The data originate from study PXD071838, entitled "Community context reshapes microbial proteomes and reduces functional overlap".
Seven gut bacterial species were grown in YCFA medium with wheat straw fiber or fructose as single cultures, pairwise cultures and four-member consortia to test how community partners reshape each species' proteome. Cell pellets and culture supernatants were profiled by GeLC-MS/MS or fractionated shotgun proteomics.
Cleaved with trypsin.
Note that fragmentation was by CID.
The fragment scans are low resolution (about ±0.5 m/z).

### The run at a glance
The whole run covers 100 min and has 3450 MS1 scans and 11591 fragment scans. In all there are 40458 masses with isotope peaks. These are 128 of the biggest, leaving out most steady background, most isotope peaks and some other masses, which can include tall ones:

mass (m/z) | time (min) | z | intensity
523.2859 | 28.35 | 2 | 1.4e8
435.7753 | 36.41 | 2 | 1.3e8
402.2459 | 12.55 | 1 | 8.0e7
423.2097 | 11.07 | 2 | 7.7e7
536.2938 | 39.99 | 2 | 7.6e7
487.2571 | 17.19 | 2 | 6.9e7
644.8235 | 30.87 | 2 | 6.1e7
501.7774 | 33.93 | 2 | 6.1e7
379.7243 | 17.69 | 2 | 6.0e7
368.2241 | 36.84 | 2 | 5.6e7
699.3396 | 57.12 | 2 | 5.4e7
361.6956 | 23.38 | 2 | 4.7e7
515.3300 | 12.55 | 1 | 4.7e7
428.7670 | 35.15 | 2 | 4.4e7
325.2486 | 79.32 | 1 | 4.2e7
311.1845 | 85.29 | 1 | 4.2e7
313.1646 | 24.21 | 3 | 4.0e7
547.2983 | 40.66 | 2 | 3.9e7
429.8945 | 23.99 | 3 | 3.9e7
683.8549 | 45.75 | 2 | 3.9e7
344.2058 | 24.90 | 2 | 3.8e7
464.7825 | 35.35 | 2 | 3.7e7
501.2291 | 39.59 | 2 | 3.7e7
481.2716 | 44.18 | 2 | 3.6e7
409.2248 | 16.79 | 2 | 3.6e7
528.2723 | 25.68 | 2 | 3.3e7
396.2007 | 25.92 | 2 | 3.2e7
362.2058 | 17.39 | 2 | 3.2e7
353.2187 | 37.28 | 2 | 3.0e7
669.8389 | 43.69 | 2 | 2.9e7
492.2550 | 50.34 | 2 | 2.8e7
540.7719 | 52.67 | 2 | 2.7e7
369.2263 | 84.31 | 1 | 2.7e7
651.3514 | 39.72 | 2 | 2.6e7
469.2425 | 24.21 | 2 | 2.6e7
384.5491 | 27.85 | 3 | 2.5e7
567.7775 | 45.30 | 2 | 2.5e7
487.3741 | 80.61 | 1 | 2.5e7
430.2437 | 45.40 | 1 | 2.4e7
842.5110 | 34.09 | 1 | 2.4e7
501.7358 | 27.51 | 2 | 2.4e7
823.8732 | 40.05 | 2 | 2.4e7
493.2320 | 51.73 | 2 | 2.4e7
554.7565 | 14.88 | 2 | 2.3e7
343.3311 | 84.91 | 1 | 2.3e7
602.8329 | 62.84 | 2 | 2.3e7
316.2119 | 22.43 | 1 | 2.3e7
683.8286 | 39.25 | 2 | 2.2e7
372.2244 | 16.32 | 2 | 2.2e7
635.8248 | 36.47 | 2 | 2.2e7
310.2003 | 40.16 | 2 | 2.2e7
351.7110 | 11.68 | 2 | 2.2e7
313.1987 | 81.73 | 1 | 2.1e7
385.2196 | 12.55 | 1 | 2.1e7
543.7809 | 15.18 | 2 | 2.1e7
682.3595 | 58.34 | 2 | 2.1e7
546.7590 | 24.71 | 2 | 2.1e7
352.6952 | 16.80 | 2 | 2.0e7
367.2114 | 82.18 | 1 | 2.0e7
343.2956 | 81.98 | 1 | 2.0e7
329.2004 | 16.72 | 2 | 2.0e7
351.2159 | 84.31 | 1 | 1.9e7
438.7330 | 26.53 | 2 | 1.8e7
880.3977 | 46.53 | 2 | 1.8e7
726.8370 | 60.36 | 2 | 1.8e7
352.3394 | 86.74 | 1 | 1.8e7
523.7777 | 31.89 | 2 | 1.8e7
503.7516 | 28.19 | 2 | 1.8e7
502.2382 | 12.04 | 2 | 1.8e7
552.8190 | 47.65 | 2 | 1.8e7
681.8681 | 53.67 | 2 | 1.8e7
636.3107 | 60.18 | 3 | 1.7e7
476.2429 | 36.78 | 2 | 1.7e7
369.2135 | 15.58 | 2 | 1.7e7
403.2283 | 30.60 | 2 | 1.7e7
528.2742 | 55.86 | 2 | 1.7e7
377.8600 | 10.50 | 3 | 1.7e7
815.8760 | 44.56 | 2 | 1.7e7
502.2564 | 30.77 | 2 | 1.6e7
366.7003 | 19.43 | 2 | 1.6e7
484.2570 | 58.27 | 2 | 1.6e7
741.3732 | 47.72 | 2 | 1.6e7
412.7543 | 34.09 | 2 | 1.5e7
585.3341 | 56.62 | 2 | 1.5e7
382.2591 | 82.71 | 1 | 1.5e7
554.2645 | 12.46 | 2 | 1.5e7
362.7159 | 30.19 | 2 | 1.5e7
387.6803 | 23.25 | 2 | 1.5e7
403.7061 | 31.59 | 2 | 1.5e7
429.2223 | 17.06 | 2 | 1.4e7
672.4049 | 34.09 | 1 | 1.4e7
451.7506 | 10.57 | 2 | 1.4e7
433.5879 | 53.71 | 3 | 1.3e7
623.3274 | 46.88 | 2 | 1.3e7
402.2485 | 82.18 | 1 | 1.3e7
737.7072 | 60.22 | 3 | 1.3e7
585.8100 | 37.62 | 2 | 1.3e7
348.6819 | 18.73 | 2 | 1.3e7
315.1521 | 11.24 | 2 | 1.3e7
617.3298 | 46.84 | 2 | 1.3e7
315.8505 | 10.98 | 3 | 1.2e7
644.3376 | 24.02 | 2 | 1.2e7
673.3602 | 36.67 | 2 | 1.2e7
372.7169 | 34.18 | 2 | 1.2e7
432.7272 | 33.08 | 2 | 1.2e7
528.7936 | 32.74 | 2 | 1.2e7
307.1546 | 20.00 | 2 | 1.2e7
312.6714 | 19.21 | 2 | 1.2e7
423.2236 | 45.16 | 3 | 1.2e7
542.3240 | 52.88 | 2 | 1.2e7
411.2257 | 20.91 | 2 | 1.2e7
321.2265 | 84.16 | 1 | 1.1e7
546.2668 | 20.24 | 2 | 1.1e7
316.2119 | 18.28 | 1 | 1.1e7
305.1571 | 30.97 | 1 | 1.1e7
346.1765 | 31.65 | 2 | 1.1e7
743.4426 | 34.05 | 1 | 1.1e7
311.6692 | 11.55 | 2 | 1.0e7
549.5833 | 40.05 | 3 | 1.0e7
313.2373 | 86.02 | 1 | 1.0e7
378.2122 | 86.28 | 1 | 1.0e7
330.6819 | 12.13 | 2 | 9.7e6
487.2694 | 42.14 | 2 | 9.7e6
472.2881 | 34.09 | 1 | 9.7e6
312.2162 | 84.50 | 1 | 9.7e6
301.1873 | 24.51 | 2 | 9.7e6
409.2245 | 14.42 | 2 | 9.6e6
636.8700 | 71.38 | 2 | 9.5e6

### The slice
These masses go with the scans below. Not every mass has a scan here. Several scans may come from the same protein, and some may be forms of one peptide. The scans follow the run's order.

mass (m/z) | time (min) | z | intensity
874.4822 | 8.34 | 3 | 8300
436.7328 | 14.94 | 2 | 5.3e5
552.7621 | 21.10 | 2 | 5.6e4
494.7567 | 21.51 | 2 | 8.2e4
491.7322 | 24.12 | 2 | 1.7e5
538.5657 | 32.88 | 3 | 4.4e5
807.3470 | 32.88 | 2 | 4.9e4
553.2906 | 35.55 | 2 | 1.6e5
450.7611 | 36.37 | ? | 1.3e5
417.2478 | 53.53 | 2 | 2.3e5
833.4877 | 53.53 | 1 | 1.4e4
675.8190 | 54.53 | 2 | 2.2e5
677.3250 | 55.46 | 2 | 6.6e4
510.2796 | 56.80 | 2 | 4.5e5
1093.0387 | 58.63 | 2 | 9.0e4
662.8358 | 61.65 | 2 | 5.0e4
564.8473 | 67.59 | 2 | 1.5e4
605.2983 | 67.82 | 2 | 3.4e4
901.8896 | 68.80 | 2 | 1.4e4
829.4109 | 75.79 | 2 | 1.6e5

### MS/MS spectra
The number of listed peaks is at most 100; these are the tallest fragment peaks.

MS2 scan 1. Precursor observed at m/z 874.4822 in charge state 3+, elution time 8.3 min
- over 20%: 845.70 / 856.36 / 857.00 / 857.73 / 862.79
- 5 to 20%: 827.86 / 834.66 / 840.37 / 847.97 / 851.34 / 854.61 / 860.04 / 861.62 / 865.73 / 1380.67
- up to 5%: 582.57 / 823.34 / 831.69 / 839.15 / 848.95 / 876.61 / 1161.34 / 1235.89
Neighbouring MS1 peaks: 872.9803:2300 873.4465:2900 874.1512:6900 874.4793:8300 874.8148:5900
Peptide: unassigned

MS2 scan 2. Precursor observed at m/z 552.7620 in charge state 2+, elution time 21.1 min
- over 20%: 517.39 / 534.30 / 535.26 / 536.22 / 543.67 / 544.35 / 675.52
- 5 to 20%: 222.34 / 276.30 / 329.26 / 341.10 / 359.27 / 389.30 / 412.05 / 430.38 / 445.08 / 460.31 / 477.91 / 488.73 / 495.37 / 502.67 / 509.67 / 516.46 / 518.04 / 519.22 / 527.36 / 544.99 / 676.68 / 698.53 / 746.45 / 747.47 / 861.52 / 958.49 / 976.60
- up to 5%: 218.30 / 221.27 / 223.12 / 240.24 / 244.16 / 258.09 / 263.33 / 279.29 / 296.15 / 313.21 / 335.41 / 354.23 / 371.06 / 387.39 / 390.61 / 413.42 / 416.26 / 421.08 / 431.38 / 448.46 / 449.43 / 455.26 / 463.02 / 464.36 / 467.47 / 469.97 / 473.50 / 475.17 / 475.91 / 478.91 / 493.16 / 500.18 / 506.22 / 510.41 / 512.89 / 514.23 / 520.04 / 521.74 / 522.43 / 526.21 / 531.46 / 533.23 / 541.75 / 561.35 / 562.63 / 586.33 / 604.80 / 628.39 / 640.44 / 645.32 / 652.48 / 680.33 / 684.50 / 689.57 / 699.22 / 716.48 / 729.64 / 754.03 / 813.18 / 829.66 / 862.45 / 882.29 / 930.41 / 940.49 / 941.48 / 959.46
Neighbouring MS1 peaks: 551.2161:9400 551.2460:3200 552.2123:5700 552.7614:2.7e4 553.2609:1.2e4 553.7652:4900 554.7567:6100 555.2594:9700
Peptide: AGDDANTALEK (99%)
Source protein: NifU homolog involved in Fe-S cluster formation (SAMN02745229_00014, A0A1M5PK12, Butyrivibrio fibrisolvens)
Peak annotations:
b3+ 244.16
y2+ 276.30
b4+ 359.27
y3+ 389.30
b5+ 430.38
y4+ 460.31
y10++ 517.39
b6-NH3+ 527.36
precursor-H2O++ 543.67
b7-NH3+ 628.39
b7+ 645.32
y6+ 675.52
y6+ 13C 676.68
b8+ 716.48
y7+ 746.45
y7+ 13C 747.47
y8+ 861.52
y8+ 13C 862.45
b10-H2O+ 940.49
b10-NH3+ 941.48
y9+ 976.60

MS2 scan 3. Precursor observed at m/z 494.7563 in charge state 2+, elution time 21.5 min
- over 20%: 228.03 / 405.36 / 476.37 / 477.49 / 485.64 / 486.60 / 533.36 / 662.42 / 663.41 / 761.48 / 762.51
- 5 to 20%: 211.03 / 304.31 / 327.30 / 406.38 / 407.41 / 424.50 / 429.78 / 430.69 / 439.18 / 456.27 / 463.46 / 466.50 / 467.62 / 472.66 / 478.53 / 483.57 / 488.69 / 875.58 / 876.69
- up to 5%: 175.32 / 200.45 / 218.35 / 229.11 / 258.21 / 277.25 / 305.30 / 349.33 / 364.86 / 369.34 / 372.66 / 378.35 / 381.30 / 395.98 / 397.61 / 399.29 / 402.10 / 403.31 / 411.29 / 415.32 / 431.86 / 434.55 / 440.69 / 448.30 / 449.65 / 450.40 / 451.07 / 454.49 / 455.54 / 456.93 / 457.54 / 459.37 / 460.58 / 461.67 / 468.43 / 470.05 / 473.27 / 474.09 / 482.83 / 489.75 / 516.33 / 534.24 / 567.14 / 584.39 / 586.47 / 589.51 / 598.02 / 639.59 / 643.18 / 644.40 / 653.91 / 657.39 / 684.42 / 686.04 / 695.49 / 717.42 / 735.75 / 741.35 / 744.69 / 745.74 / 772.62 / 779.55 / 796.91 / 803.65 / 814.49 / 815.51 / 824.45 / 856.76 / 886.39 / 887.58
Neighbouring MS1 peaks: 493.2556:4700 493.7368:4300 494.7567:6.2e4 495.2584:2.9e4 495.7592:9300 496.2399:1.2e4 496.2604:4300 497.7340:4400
Peptide: INVEQTER (99%)
Source protein: Uncharacterized protein (SAMN02745229_00030, A0A1M5PLP1, Butyrivibrio fibrisolvens)
Peak annotations:
y1+ 175.32
b2+ 228.03
y2+ 304.31
b3+ 327.30
y3+ 405.36
y3+ 13C 406.38
b4-NH3+ 439.18
b4+ 456.27
precursor-H2O++ 485.64
y4+ 533.36
y4+ 13C 534.24
b5+ 584.39
y5-H2O+ 644.40
y5+ 662.42
y5+ 13C 663.41
y6+ 761.48
y6+ 13C 762.51
b7+ 814.49
y7+ 875.58
y7+ 13C 876.69

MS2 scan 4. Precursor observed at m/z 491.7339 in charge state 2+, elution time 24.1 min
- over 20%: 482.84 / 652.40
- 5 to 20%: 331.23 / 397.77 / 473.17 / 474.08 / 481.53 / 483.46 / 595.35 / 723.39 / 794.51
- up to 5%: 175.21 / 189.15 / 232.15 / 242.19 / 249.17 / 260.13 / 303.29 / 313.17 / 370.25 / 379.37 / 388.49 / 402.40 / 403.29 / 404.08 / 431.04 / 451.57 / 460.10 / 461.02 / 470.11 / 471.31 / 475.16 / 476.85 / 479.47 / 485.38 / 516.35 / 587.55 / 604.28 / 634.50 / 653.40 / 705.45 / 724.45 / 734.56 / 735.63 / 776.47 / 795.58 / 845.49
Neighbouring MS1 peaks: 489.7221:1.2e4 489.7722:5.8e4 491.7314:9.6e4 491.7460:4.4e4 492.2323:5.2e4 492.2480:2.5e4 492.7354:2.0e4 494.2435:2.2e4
Peptide: STAAGTDFGR (99%)
Source protein: Uncharacterized protein (SAMN02745229_00030, A0A1M5PLP1, Butyrivibrio fibrisolvens)
Peak annotations:
b2+ 189.15
b3-H2O+ 242.19
b3+ 260.13
b4-H2O+ 313.17
b4+ 331.23
y3+ 379.37
y8++ 397.77
b6-H2O+ 471.31
precursor-H2O++ 482.84
y5+ 595.35
y6+ 652.40
y6+ 13C 653.40
y7+ 723.39
y7+ 13C 724.45
y8+ 794.51
y8+ 13C 795.58

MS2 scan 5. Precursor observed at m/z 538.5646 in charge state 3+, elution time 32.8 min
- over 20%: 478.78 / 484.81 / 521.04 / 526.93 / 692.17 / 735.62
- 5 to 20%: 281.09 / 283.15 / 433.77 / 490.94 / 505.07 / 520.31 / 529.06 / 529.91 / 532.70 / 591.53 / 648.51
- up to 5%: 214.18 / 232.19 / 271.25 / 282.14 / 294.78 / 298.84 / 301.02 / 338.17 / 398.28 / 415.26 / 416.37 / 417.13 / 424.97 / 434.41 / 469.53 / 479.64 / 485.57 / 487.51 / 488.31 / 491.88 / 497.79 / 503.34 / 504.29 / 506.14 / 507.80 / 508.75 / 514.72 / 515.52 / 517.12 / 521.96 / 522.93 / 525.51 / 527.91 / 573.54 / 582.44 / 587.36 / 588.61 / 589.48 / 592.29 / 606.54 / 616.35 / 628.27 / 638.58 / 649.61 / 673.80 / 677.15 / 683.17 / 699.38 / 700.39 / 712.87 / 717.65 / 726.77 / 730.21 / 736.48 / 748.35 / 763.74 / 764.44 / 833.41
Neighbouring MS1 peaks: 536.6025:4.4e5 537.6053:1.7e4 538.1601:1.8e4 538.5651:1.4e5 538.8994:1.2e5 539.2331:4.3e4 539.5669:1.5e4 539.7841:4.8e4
Peptide: SGSSNEADYDHIYR (99%)
Source protein: ABC-type glycerol-3-phosphate transport system, substrate-binding protein (SAMN02745229_00490, A0A1M5T5D0, Butyrivibrio fibrisolvens)
Peak annotations:
b3-H2O+ 214.18
y6++ 433.77
y12+++ or y7++ 490.94
y8++ 526.93
precursor-H2O+++ 532.70
y9++ 591.53
y10++ 648.51
y11++ 692.17
y12++ 735.62
y13++ 763.74

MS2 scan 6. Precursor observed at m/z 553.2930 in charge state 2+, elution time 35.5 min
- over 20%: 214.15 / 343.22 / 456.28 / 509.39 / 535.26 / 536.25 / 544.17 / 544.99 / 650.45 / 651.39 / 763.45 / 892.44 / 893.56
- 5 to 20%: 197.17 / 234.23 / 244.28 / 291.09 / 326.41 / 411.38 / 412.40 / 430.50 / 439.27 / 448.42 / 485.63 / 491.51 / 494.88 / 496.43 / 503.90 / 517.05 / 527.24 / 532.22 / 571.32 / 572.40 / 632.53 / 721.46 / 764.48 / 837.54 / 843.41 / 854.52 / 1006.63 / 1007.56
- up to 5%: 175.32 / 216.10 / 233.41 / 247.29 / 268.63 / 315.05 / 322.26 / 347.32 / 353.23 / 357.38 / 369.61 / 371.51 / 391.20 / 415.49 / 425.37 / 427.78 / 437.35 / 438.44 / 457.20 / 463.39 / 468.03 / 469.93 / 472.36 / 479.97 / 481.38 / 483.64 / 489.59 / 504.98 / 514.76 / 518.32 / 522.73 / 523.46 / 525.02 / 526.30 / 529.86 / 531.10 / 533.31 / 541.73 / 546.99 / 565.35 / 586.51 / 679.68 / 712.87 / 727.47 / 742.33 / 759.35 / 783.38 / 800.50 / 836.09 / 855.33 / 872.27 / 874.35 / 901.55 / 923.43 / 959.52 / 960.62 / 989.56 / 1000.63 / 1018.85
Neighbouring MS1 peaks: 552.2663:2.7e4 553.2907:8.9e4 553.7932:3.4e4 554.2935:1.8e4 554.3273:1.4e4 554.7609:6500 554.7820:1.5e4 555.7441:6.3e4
Peptide: VNELDSTLSK (99%)
Source protein: Uncharacterized protein (SAMN02745229_00030, A0A1M5PLP1, Butyrivibrio fibrisolvens)
Peak annotations:
b2-NH3+ 197.17
b2+ 214.15
y2+ 234.23
b3+ 343.22
y3+ 347.32
b4-NH3+ 439.27
y4+ 448.42
b4+ 456.28
b4+ 13C 457.20
y9++ 503.90
y5-NH3+ 518.32
y5+ 535.26
y5+ 13C 536.25
precursor-H2O++ 544.17
b5+ 571.32
y6+ 650.45
y6+ 13C 651.39
b7-NH3+ 742.33
b7+ 759.35
y7+ 763.45
y7+ 13C 764.48
b8-H2O+ 854.52
b8-H2O+ 13C 855.33
y8+ 892.44
y8+ 13C 893.56
b9+ 959.52
b9+ 13C 960.62
y9-NH3+ 989.56
y9+ 1006.63

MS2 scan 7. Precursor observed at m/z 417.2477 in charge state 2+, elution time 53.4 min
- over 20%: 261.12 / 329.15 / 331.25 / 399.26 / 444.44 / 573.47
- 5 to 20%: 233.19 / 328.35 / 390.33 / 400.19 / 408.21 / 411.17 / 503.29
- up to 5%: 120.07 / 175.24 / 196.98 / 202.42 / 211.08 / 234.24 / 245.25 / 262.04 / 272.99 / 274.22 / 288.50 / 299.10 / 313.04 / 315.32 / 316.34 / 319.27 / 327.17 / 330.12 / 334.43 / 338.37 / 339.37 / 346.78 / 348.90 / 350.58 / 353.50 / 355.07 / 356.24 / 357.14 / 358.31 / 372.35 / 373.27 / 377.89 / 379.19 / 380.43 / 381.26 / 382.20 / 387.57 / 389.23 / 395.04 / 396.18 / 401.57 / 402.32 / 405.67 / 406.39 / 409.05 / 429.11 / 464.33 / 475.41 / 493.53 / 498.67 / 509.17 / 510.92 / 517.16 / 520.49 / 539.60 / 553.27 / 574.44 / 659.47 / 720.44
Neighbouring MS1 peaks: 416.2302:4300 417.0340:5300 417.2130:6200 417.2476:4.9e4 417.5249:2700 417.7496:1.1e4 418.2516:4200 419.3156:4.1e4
Peptide: LFELGVR (99%)
Source protein: Malonyl CoA-acyl carrier protein transacylase (SAMN02745229_03180, A0A1M6BLF8, Butyrivibrio fibrisolvens)
Peak annotations:
imm. F 120.07
y1+ 175.24
a2+ 233.19
b2+ 261.12
y2+ 274.22
y3+ 331.25
b3+ 390.33
precursor-H2O++ 408.21
y4+ 444.44
b4+ 503.29
y5+ 573.47
y5+ 13C 574.44
y6+ 720.44

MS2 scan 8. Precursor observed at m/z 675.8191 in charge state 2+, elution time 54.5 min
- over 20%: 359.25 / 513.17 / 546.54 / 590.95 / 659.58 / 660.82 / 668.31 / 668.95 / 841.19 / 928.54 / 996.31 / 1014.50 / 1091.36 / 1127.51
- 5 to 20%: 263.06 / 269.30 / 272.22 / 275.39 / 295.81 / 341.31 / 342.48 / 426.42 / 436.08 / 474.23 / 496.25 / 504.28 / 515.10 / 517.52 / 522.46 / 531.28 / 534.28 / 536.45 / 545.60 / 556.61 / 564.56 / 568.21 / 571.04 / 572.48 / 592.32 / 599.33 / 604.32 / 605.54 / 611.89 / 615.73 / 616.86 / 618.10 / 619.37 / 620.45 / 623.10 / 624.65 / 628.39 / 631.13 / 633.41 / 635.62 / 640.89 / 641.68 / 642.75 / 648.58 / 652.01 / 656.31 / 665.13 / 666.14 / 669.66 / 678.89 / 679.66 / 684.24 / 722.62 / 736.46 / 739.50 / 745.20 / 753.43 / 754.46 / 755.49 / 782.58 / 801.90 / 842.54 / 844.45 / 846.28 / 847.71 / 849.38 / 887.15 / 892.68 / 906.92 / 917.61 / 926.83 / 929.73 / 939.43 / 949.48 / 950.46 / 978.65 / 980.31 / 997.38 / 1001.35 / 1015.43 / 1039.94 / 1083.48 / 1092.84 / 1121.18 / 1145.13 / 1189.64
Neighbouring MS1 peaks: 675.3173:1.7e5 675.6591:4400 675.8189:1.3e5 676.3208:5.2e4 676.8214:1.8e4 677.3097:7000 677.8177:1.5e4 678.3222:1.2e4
Peptide: unassigned

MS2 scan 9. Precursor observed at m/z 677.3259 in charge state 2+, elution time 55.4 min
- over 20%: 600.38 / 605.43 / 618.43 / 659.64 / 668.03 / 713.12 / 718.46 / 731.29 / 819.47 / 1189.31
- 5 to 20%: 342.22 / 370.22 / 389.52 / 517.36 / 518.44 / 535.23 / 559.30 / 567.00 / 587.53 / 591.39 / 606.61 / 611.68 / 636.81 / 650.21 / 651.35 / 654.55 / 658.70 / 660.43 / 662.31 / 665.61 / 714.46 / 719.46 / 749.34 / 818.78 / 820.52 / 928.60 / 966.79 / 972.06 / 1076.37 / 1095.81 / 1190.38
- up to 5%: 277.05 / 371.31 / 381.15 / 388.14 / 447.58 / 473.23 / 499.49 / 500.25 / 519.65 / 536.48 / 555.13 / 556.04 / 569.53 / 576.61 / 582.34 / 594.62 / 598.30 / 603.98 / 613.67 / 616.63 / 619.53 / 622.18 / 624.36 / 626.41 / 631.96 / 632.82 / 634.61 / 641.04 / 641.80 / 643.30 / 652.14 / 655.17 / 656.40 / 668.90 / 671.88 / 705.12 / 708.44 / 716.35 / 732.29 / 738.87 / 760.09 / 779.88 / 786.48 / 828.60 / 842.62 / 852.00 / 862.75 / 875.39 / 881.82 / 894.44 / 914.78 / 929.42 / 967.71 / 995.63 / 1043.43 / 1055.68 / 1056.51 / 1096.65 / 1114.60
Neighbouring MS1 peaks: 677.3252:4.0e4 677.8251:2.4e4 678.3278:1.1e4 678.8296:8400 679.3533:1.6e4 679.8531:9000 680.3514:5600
Peptide: EEEFTLSEEIK (98%)
Source protein: ABC-type glycerol-3-phosphate transport system, substrate-binding protein (SAMN02745229_00490, A0A1M5T5D0, Butyrivibrio fibrisolvens)
Peak annotations:
b3-H2O+ 370.22
b3+ 388.14
b4-H2O+ 517.36
b4+ 535.23
y5+ 605.43
y5+ 13C 606.61
b5-H2O+ 618.43
b5-H2O+ 13C 619.53
precursor-H2O++ 668.03
y6+ 718.46
y6+ 13C 719.46
b6-H2O+ 731.29
b6-H2O+ 13C 732.29
b6+ 749.34
y7+ 819.47
y7+ 13C 820.52
y8+ 966.79
y8+ 13C 967.71
b9-H2O+ 1076.37

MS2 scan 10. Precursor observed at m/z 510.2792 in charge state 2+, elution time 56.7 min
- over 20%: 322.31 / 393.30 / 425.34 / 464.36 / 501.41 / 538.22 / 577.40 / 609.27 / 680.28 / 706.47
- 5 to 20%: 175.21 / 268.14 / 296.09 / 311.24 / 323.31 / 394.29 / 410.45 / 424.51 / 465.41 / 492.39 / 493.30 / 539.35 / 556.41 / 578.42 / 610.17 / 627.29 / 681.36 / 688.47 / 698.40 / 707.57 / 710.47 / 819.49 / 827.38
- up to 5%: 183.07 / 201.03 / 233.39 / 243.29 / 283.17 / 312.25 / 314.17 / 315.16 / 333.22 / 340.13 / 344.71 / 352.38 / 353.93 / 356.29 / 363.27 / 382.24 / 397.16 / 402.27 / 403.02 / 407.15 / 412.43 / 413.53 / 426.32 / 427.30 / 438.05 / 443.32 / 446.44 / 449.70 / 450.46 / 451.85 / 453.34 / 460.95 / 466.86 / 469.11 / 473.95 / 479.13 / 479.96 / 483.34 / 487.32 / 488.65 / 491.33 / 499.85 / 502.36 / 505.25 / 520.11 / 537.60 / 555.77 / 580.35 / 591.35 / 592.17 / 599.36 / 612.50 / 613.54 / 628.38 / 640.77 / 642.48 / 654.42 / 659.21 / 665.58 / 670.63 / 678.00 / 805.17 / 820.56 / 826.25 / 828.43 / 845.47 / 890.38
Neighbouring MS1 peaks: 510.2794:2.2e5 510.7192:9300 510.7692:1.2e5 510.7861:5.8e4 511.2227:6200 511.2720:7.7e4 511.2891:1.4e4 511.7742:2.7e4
Peptide: EAIELAAFR (99%)
Source protein: Malonyl CoA-acyl carrier protein transacylase (SAMN02745229_03180, A0A1M6BLF8, Butyrivibrio fibrisolvens)
Peak annotations:
y1+ 175.21
b3-H2O+ 296.09
b3+ 314.17
y2+ 322.31
y3+ 393.30
y3+ 13C 394.29
y7++ 410.45
b4-H2O+ 425.34
b4-H2O+ 13C 426.32
b4+ 443.32
y4+ 464.36
y4+ 13C 465.41
precursor-H2O++ 501.41
b5+ 556.41
y5+ 577.40
y5+ 13C 578.42
y6-H2O+ 688.47
b7+ 698.40
y6+ 706.47
y6+ 13C 707.57
y7+ 819.49
y7+ 13C 820.56
b8+ 845.47

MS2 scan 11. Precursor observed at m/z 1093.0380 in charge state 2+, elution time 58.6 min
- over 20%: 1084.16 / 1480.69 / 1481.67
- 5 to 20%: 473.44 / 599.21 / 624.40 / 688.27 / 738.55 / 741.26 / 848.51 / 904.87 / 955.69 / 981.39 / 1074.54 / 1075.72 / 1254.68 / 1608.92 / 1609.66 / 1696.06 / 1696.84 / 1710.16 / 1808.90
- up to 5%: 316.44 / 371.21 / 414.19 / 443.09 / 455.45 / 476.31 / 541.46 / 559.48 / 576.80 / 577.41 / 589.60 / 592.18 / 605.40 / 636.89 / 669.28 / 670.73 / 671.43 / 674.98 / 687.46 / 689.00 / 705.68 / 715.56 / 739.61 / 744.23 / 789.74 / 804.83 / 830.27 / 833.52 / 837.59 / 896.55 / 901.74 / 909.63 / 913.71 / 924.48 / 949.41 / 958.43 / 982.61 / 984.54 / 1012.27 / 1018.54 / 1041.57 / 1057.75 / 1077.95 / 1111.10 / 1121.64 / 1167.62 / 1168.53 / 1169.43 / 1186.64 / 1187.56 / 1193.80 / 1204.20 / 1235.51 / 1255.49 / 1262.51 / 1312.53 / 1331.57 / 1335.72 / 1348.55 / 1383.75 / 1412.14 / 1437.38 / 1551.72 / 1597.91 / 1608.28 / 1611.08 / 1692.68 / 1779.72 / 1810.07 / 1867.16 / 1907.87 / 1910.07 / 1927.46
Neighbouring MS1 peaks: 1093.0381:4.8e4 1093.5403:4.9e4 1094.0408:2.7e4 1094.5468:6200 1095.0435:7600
Peptide: QFTISGAPESGEGSVYVSEIK (99%)
Source protein: ABC-type glycerol-3-phosphate transport system, substrate-binding protein (SAMN02745229_00490, A0A1M5T5D0, Butyrivibrio fibrisolvens)
Peak annotations:
y3-H2O+ 371.21
b4-NH3+ 473.44
y4+ 476.31
b5+ 577.41
b7-H2O+ 687.46
b7-NH3+ 688.27
b7+ 705.68
y6+ 738.55
y6+ 13C 739.61
y14++ 741.26
y7+ 837.59
y17++ 848.51
y18++ 904.87
b9-H2O+ 913.71
y19++ 955.69
y9+ 981.39
b10+ 1018.54
b11-H2O+ 1057.75
precursor-H2O++ 1084.16
y11+ 1167.62
y11+ 13C 1168.53
b12-H2O+ 1186.64
y12+ 1254.68
y12+ 13C 1255.49
b14+ 1348.55
y14+ 1480.69
y14+ 13C 1481.67
y16+ 1608.92
y17+ 1696.06
y18+ 1808.90
y18+ 13C 1810.07
b19-H2O+ 1907.87
y19+ 1910.07

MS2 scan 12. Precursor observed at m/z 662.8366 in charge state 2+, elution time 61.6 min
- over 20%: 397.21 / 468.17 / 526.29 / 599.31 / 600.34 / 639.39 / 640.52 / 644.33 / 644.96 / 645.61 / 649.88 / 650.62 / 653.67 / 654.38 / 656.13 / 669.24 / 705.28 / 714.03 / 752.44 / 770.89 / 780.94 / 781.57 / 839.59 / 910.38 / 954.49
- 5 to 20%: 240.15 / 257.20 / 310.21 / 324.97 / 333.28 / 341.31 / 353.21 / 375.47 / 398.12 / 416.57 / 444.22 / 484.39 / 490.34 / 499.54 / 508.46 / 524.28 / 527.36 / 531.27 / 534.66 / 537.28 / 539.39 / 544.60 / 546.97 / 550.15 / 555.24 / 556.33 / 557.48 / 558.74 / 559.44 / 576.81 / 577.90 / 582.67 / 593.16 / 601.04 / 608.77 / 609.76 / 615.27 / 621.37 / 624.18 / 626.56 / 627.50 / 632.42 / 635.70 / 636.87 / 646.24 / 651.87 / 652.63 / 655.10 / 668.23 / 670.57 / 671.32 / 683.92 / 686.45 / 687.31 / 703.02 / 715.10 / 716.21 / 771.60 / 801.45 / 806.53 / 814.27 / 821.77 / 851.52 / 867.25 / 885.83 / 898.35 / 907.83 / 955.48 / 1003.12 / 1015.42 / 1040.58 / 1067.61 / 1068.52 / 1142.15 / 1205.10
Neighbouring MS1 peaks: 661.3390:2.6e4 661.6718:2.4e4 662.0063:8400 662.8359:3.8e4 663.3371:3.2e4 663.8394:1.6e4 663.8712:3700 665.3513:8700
Peptide: EQIDSILESYK (99%)
Source protein: Uncharacterized protein (SAMN02745229_00030, A0A1M5PLP1, Butyrivibrio fibrisolvens)
Peak annotations:
b2-H2O+ 240.15
y2+ 310.21
b3-H2O+ 353.21
y3+ 397.21
y3+ 13C 398.12
b4-H2O+ 468.17
y4+ 526.29
y4+ 13C 527.36
b5-H2O+ 555.24
y5-H2O+ 621.37
y5+ 639.39
y5+ 13C 640.52
precursor-H2O++ 653.67
b6-NH3+ 669.24
b6+ 686.45
y6+ 752.44
y7+ 839.59
b8-H2O+ 910.38
y8+ 954.49
y8+ 13C 955.48
b9+ 1015.42
y9+ 1067.61
y9+ 13C 1068.52

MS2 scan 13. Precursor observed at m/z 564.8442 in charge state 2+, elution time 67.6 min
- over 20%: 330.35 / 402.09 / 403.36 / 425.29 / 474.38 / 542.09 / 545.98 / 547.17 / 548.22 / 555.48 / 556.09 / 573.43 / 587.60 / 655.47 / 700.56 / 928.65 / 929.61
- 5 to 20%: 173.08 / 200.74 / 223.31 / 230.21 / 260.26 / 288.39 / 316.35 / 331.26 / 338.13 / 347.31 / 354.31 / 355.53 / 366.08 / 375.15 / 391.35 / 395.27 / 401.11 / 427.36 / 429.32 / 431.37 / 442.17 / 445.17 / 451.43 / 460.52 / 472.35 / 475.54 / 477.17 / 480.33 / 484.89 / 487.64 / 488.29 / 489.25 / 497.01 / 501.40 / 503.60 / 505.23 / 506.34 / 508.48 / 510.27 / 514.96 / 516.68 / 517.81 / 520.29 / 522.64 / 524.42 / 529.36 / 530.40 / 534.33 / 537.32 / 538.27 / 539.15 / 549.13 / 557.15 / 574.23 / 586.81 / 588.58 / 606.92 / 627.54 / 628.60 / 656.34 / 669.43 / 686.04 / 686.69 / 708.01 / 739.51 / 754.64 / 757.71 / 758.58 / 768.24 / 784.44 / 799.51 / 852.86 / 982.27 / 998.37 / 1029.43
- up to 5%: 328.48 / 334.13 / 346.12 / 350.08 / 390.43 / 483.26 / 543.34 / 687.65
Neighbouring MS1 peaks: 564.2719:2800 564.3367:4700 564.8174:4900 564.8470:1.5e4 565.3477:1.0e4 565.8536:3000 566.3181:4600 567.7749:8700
Peptide: VTDLLLVDIK (90%)
Source protein: Pyruvate formate-lyase-activating enzyme (SAMN02745229_02782, A0A1M5ZWE8, Butyrivibrio fibrisolvens)
Peak annotations:
y2+ 260.26
b3+ 316.35
b4+ 429.32
y4+ 474.38
y4+ 13C 475.54
b5-H2O+ 524.42
precursor-H2O++ 556.09
y5+ 587.60
y5+ 13C 588.58
b6+ 655.47
y6+ 700.56
b7+ 754.64
y8+ 928.65

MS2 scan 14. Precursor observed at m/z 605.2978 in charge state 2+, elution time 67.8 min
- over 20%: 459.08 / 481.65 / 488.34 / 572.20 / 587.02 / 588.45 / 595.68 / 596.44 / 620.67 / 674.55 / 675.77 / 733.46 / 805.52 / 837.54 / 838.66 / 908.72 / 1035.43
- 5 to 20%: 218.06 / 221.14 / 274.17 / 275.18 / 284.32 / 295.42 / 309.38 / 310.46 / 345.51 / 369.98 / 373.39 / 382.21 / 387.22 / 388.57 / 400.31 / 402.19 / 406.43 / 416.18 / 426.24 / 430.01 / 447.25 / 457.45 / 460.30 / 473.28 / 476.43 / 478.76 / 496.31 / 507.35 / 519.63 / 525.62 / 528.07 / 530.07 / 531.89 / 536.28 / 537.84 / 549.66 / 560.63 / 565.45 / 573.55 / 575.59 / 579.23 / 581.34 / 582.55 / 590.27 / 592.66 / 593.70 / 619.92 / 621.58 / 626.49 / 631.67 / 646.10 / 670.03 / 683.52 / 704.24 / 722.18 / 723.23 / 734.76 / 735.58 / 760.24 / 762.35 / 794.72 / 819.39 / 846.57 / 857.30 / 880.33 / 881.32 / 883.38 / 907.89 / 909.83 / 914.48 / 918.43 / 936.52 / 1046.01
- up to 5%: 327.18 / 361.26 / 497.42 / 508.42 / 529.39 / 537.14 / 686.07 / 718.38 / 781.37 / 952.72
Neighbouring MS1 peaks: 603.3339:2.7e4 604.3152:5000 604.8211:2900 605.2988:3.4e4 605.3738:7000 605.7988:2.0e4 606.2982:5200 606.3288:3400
Peptide: N[Deamidated]GEAYWTLVR (98%)
Source protein: Uncharacterized protein (SAMN02745229_00030, A0A1M5PLP1, Butyrivibrio fibrisolvens)
Peak annotations:
b4+ 373.39
y3+ 387.22
y4+ 488.34
y8++ 519.63
b5+ 536.28
b5+ 13C 537.14
precursor-H2O++ 596.44
y5+ 674.55
b6-H2O+ 704.24
b6+ 722.18
b6+ 13C 723.23
b7-H2O+ 805.52
y6+ 837.54
y6+ 13C 838.66
y7+ 908.72
y7+ 13C 909.83
b8-H2O+ 918.43
b8+ 936.52
b9+ 1035.43

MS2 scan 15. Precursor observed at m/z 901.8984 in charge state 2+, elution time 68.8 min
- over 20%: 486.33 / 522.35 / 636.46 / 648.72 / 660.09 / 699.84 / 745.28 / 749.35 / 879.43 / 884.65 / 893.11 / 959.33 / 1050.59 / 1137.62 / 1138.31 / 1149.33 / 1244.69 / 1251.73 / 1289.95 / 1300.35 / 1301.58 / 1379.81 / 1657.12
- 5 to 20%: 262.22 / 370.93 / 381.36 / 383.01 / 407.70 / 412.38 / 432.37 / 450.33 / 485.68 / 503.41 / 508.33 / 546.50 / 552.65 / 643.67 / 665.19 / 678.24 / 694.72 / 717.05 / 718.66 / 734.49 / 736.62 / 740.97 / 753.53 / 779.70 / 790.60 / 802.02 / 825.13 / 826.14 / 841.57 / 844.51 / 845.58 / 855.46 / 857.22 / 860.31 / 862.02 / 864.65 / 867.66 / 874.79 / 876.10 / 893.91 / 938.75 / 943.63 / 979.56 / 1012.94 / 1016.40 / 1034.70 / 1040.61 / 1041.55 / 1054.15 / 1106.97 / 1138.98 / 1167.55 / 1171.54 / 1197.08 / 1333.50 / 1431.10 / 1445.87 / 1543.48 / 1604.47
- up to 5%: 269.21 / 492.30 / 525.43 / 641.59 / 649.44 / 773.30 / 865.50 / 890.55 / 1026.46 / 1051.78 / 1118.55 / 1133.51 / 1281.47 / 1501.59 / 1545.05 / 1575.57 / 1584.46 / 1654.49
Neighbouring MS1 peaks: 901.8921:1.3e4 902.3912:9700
Peptide: NSDGEYSADDLNDFLK (90%)
Source protein: Uncharacterized protein (SAMN02745229_00030, A0A1M5PLP1, Butyrivibrio fibrisolvens)
Peak annotations:
b5-NH3+ 486.33
b5+ 503.41
y4+ 522.35
y5+ 636.46
b6-NH3+ 649.44
y6+ 749.35
b7+ 753.53
y7+ 864.65
y7+ 13C 865.50
precursor-H2O++ 893.11
y8+ 979.56
a10+ 1026.46
y9+ 1050.59
y9+ 13C 1051.78
y10+ 1137.62
b11+ 1167.55
b12+ 1281.47
b14+ 1543.48

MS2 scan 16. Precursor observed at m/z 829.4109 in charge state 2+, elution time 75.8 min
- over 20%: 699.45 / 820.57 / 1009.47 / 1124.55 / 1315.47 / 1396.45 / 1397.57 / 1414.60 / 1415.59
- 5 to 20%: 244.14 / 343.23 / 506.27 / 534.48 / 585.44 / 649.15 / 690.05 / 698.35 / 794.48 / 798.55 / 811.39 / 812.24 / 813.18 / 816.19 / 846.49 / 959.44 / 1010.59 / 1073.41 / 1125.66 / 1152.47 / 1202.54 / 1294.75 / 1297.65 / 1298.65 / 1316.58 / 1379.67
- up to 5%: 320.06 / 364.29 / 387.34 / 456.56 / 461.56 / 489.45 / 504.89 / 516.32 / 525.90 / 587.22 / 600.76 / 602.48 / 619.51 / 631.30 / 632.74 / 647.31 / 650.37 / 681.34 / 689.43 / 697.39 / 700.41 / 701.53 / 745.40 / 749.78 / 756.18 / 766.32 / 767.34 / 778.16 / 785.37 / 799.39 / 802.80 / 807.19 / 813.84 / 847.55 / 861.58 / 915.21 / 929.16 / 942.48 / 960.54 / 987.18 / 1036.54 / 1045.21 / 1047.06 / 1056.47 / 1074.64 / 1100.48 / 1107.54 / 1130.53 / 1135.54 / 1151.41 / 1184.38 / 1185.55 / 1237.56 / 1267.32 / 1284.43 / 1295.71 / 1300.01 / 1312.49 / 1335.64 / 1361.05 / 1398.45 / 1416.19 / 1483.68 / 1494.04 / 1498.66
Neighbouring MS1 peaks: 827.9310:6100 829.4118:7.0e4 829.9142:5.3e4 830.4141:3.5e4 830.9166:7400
Peptide: FDTGLDYFNEIVPK (99%)
Source protein: ABC-type glycerol-3-phosphate transport system, substrate-binding protein (SAMN02745229_00490, A0A1M5T5D0, Butyrivibrio fibrisolvens)
Peak annotations:
y2+ 244.14
y3+ 343.23
a5+ 506.27
b5-H2O+ 516.32
y5+ 585.44
y10++ 619.51
b6+ 649.15
y12++ 698.35
y6+ 699.45
y6+ 13C 700.41
b7+ 812.24
b7+ 13C 813.18
precursor-H2O++ 820.57
y7+ 846.49
y7+ 13C 847.55
b8+ 959.44
b8+ 13C 960.54
y8+ 1009.47
y8+ 13C 1010.59
b9-NH3+ 1056.47
b9+ 1073.41
y9-NH3+ 1107.54
y9+ 1124.55
y9+ 13C 1125.66
b10-NH3+ 1185.55
b10+ 1202.54
y10+ 1237.56
y11+ 1294.75
y11+ 13C 1295.71
b11-H2O+ 1297.65
b11-H2O+ 13C 1298.65
b11+ 1315.47
b11+ 13C 1316.58
b12-NH3+ 1397.57
b12-NH3+ 13C 1398.45
b12+ 1414.60
b12+ 13C 1415.59

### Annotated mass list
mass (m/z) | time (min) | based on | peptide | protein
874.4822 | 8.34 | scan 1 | unknown | -
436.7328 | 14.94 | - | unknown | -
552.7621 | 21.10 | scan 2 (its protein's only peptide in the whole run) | AGDDANTALEK | NifU homolog involved in Fe-S cluster formation (A0A1M5PK12) (rests on one peptide)
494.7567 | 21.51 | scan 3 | INVEQTER | Uncharacterized protein (A0A1M5PLP1)
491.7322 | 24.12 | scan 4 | STAAGTDFGR | Uncharacterized protein (A0A1M5PLP1)
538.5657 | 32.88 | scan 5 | SGSSNEADYDHIYR | ABC-type glycerol-3-phosphate transport system, substrate-binding protein (A0A1M5T5D0)
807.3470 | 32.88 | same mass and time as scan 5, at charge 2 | SGSSNEADYDHIYR | ABC-type glycerol-3-phosphate transport system, substrate-binding protein (A0A1M5T5D0)
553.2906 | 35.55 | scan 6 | VNELDSTLSK | Uncharacterized protein (A0A1M5PLP1)
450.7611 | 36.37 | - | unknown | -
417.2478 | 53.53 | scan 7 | LFELGVR | Malonyl CoA-acyl carrier protein transacylase (A0A1M6BLF8)
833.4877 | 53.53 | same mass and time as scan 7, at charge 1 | LFELGVR | Malonyl CoA-acyl carrier protein transacylase (A0A1M6BLF8)
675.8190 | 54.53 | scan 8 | unknown | -
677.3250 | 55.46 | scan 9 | EEEFTLSEEIK | ABC-type glycerol-3-phosphate transport system, substrate-binding protein (A0A1M5T5D0)
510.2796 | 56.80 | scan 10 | EAIELAAFR | Malonyl CoA-acyl carrier protein transacylase (A0A1M6BLF8)
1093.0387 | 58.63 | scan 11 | QFTISGAPESGEGSVYVSEIK | ABC-type glycerol-3-phosphate transport system, substrate-binding protein (A0A1M5T5D0)
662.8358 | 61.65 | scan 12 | EQIDSILESYK | Uncharacterized protein (A0A1M5PLP1)
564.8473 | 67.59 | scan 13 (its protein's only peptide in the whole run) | VTDLLLVDIK | Pyruvate formate-lyase-activating enzyme (A0A1M5ZWE8) (rests on one peptide)
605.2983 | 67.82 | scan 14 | N[Deamidated]GEAYWTLVR | Uncharacterized protein (A0A1M5PLP1)
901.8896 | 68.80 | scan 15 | NSDGEYSADDLNDFLK | Uncharacterized protein (A0A1M5PLP1)
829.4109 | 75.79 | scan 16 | FDTGLDYFNEIVPK | ABC-type glycerol-3-phosphate transport system, substrate-binding protein (A0A1M5T5D0)

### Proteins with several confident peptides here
- Scans 3, 4, 6, 12, 14 and 15: 6 peptides of Uncharacterized protein (SAMN02745229_00030, A0A1M5PLP1, Butyrivibrio fibrisolvens). These scans cover residues 195-204, 304-314, 318-327, 653-662, 730-745 and 817-824 of its 1184 residues.
- Scans 5, 9, 11 and 16: 4 peptides of ABC-type glycerol-3-phosphate transport system, substrate-binding protein (SAMN02745229_00490, A0A1M5T5D0, Butyrivibrio fibrisolvens). These scans cover residues 32-56, 99-119 and 203-216 of its 753 residues.
- Scans 7 and 10: 2 peptides of Malonyl CoA-acyl carrier protein transacylase (SAMN02745229_03180, A0A1M6BLF8, Butyrivibrio fibrisolvens). These scans cover residues 107-115 and 264-270 of its 319 residues.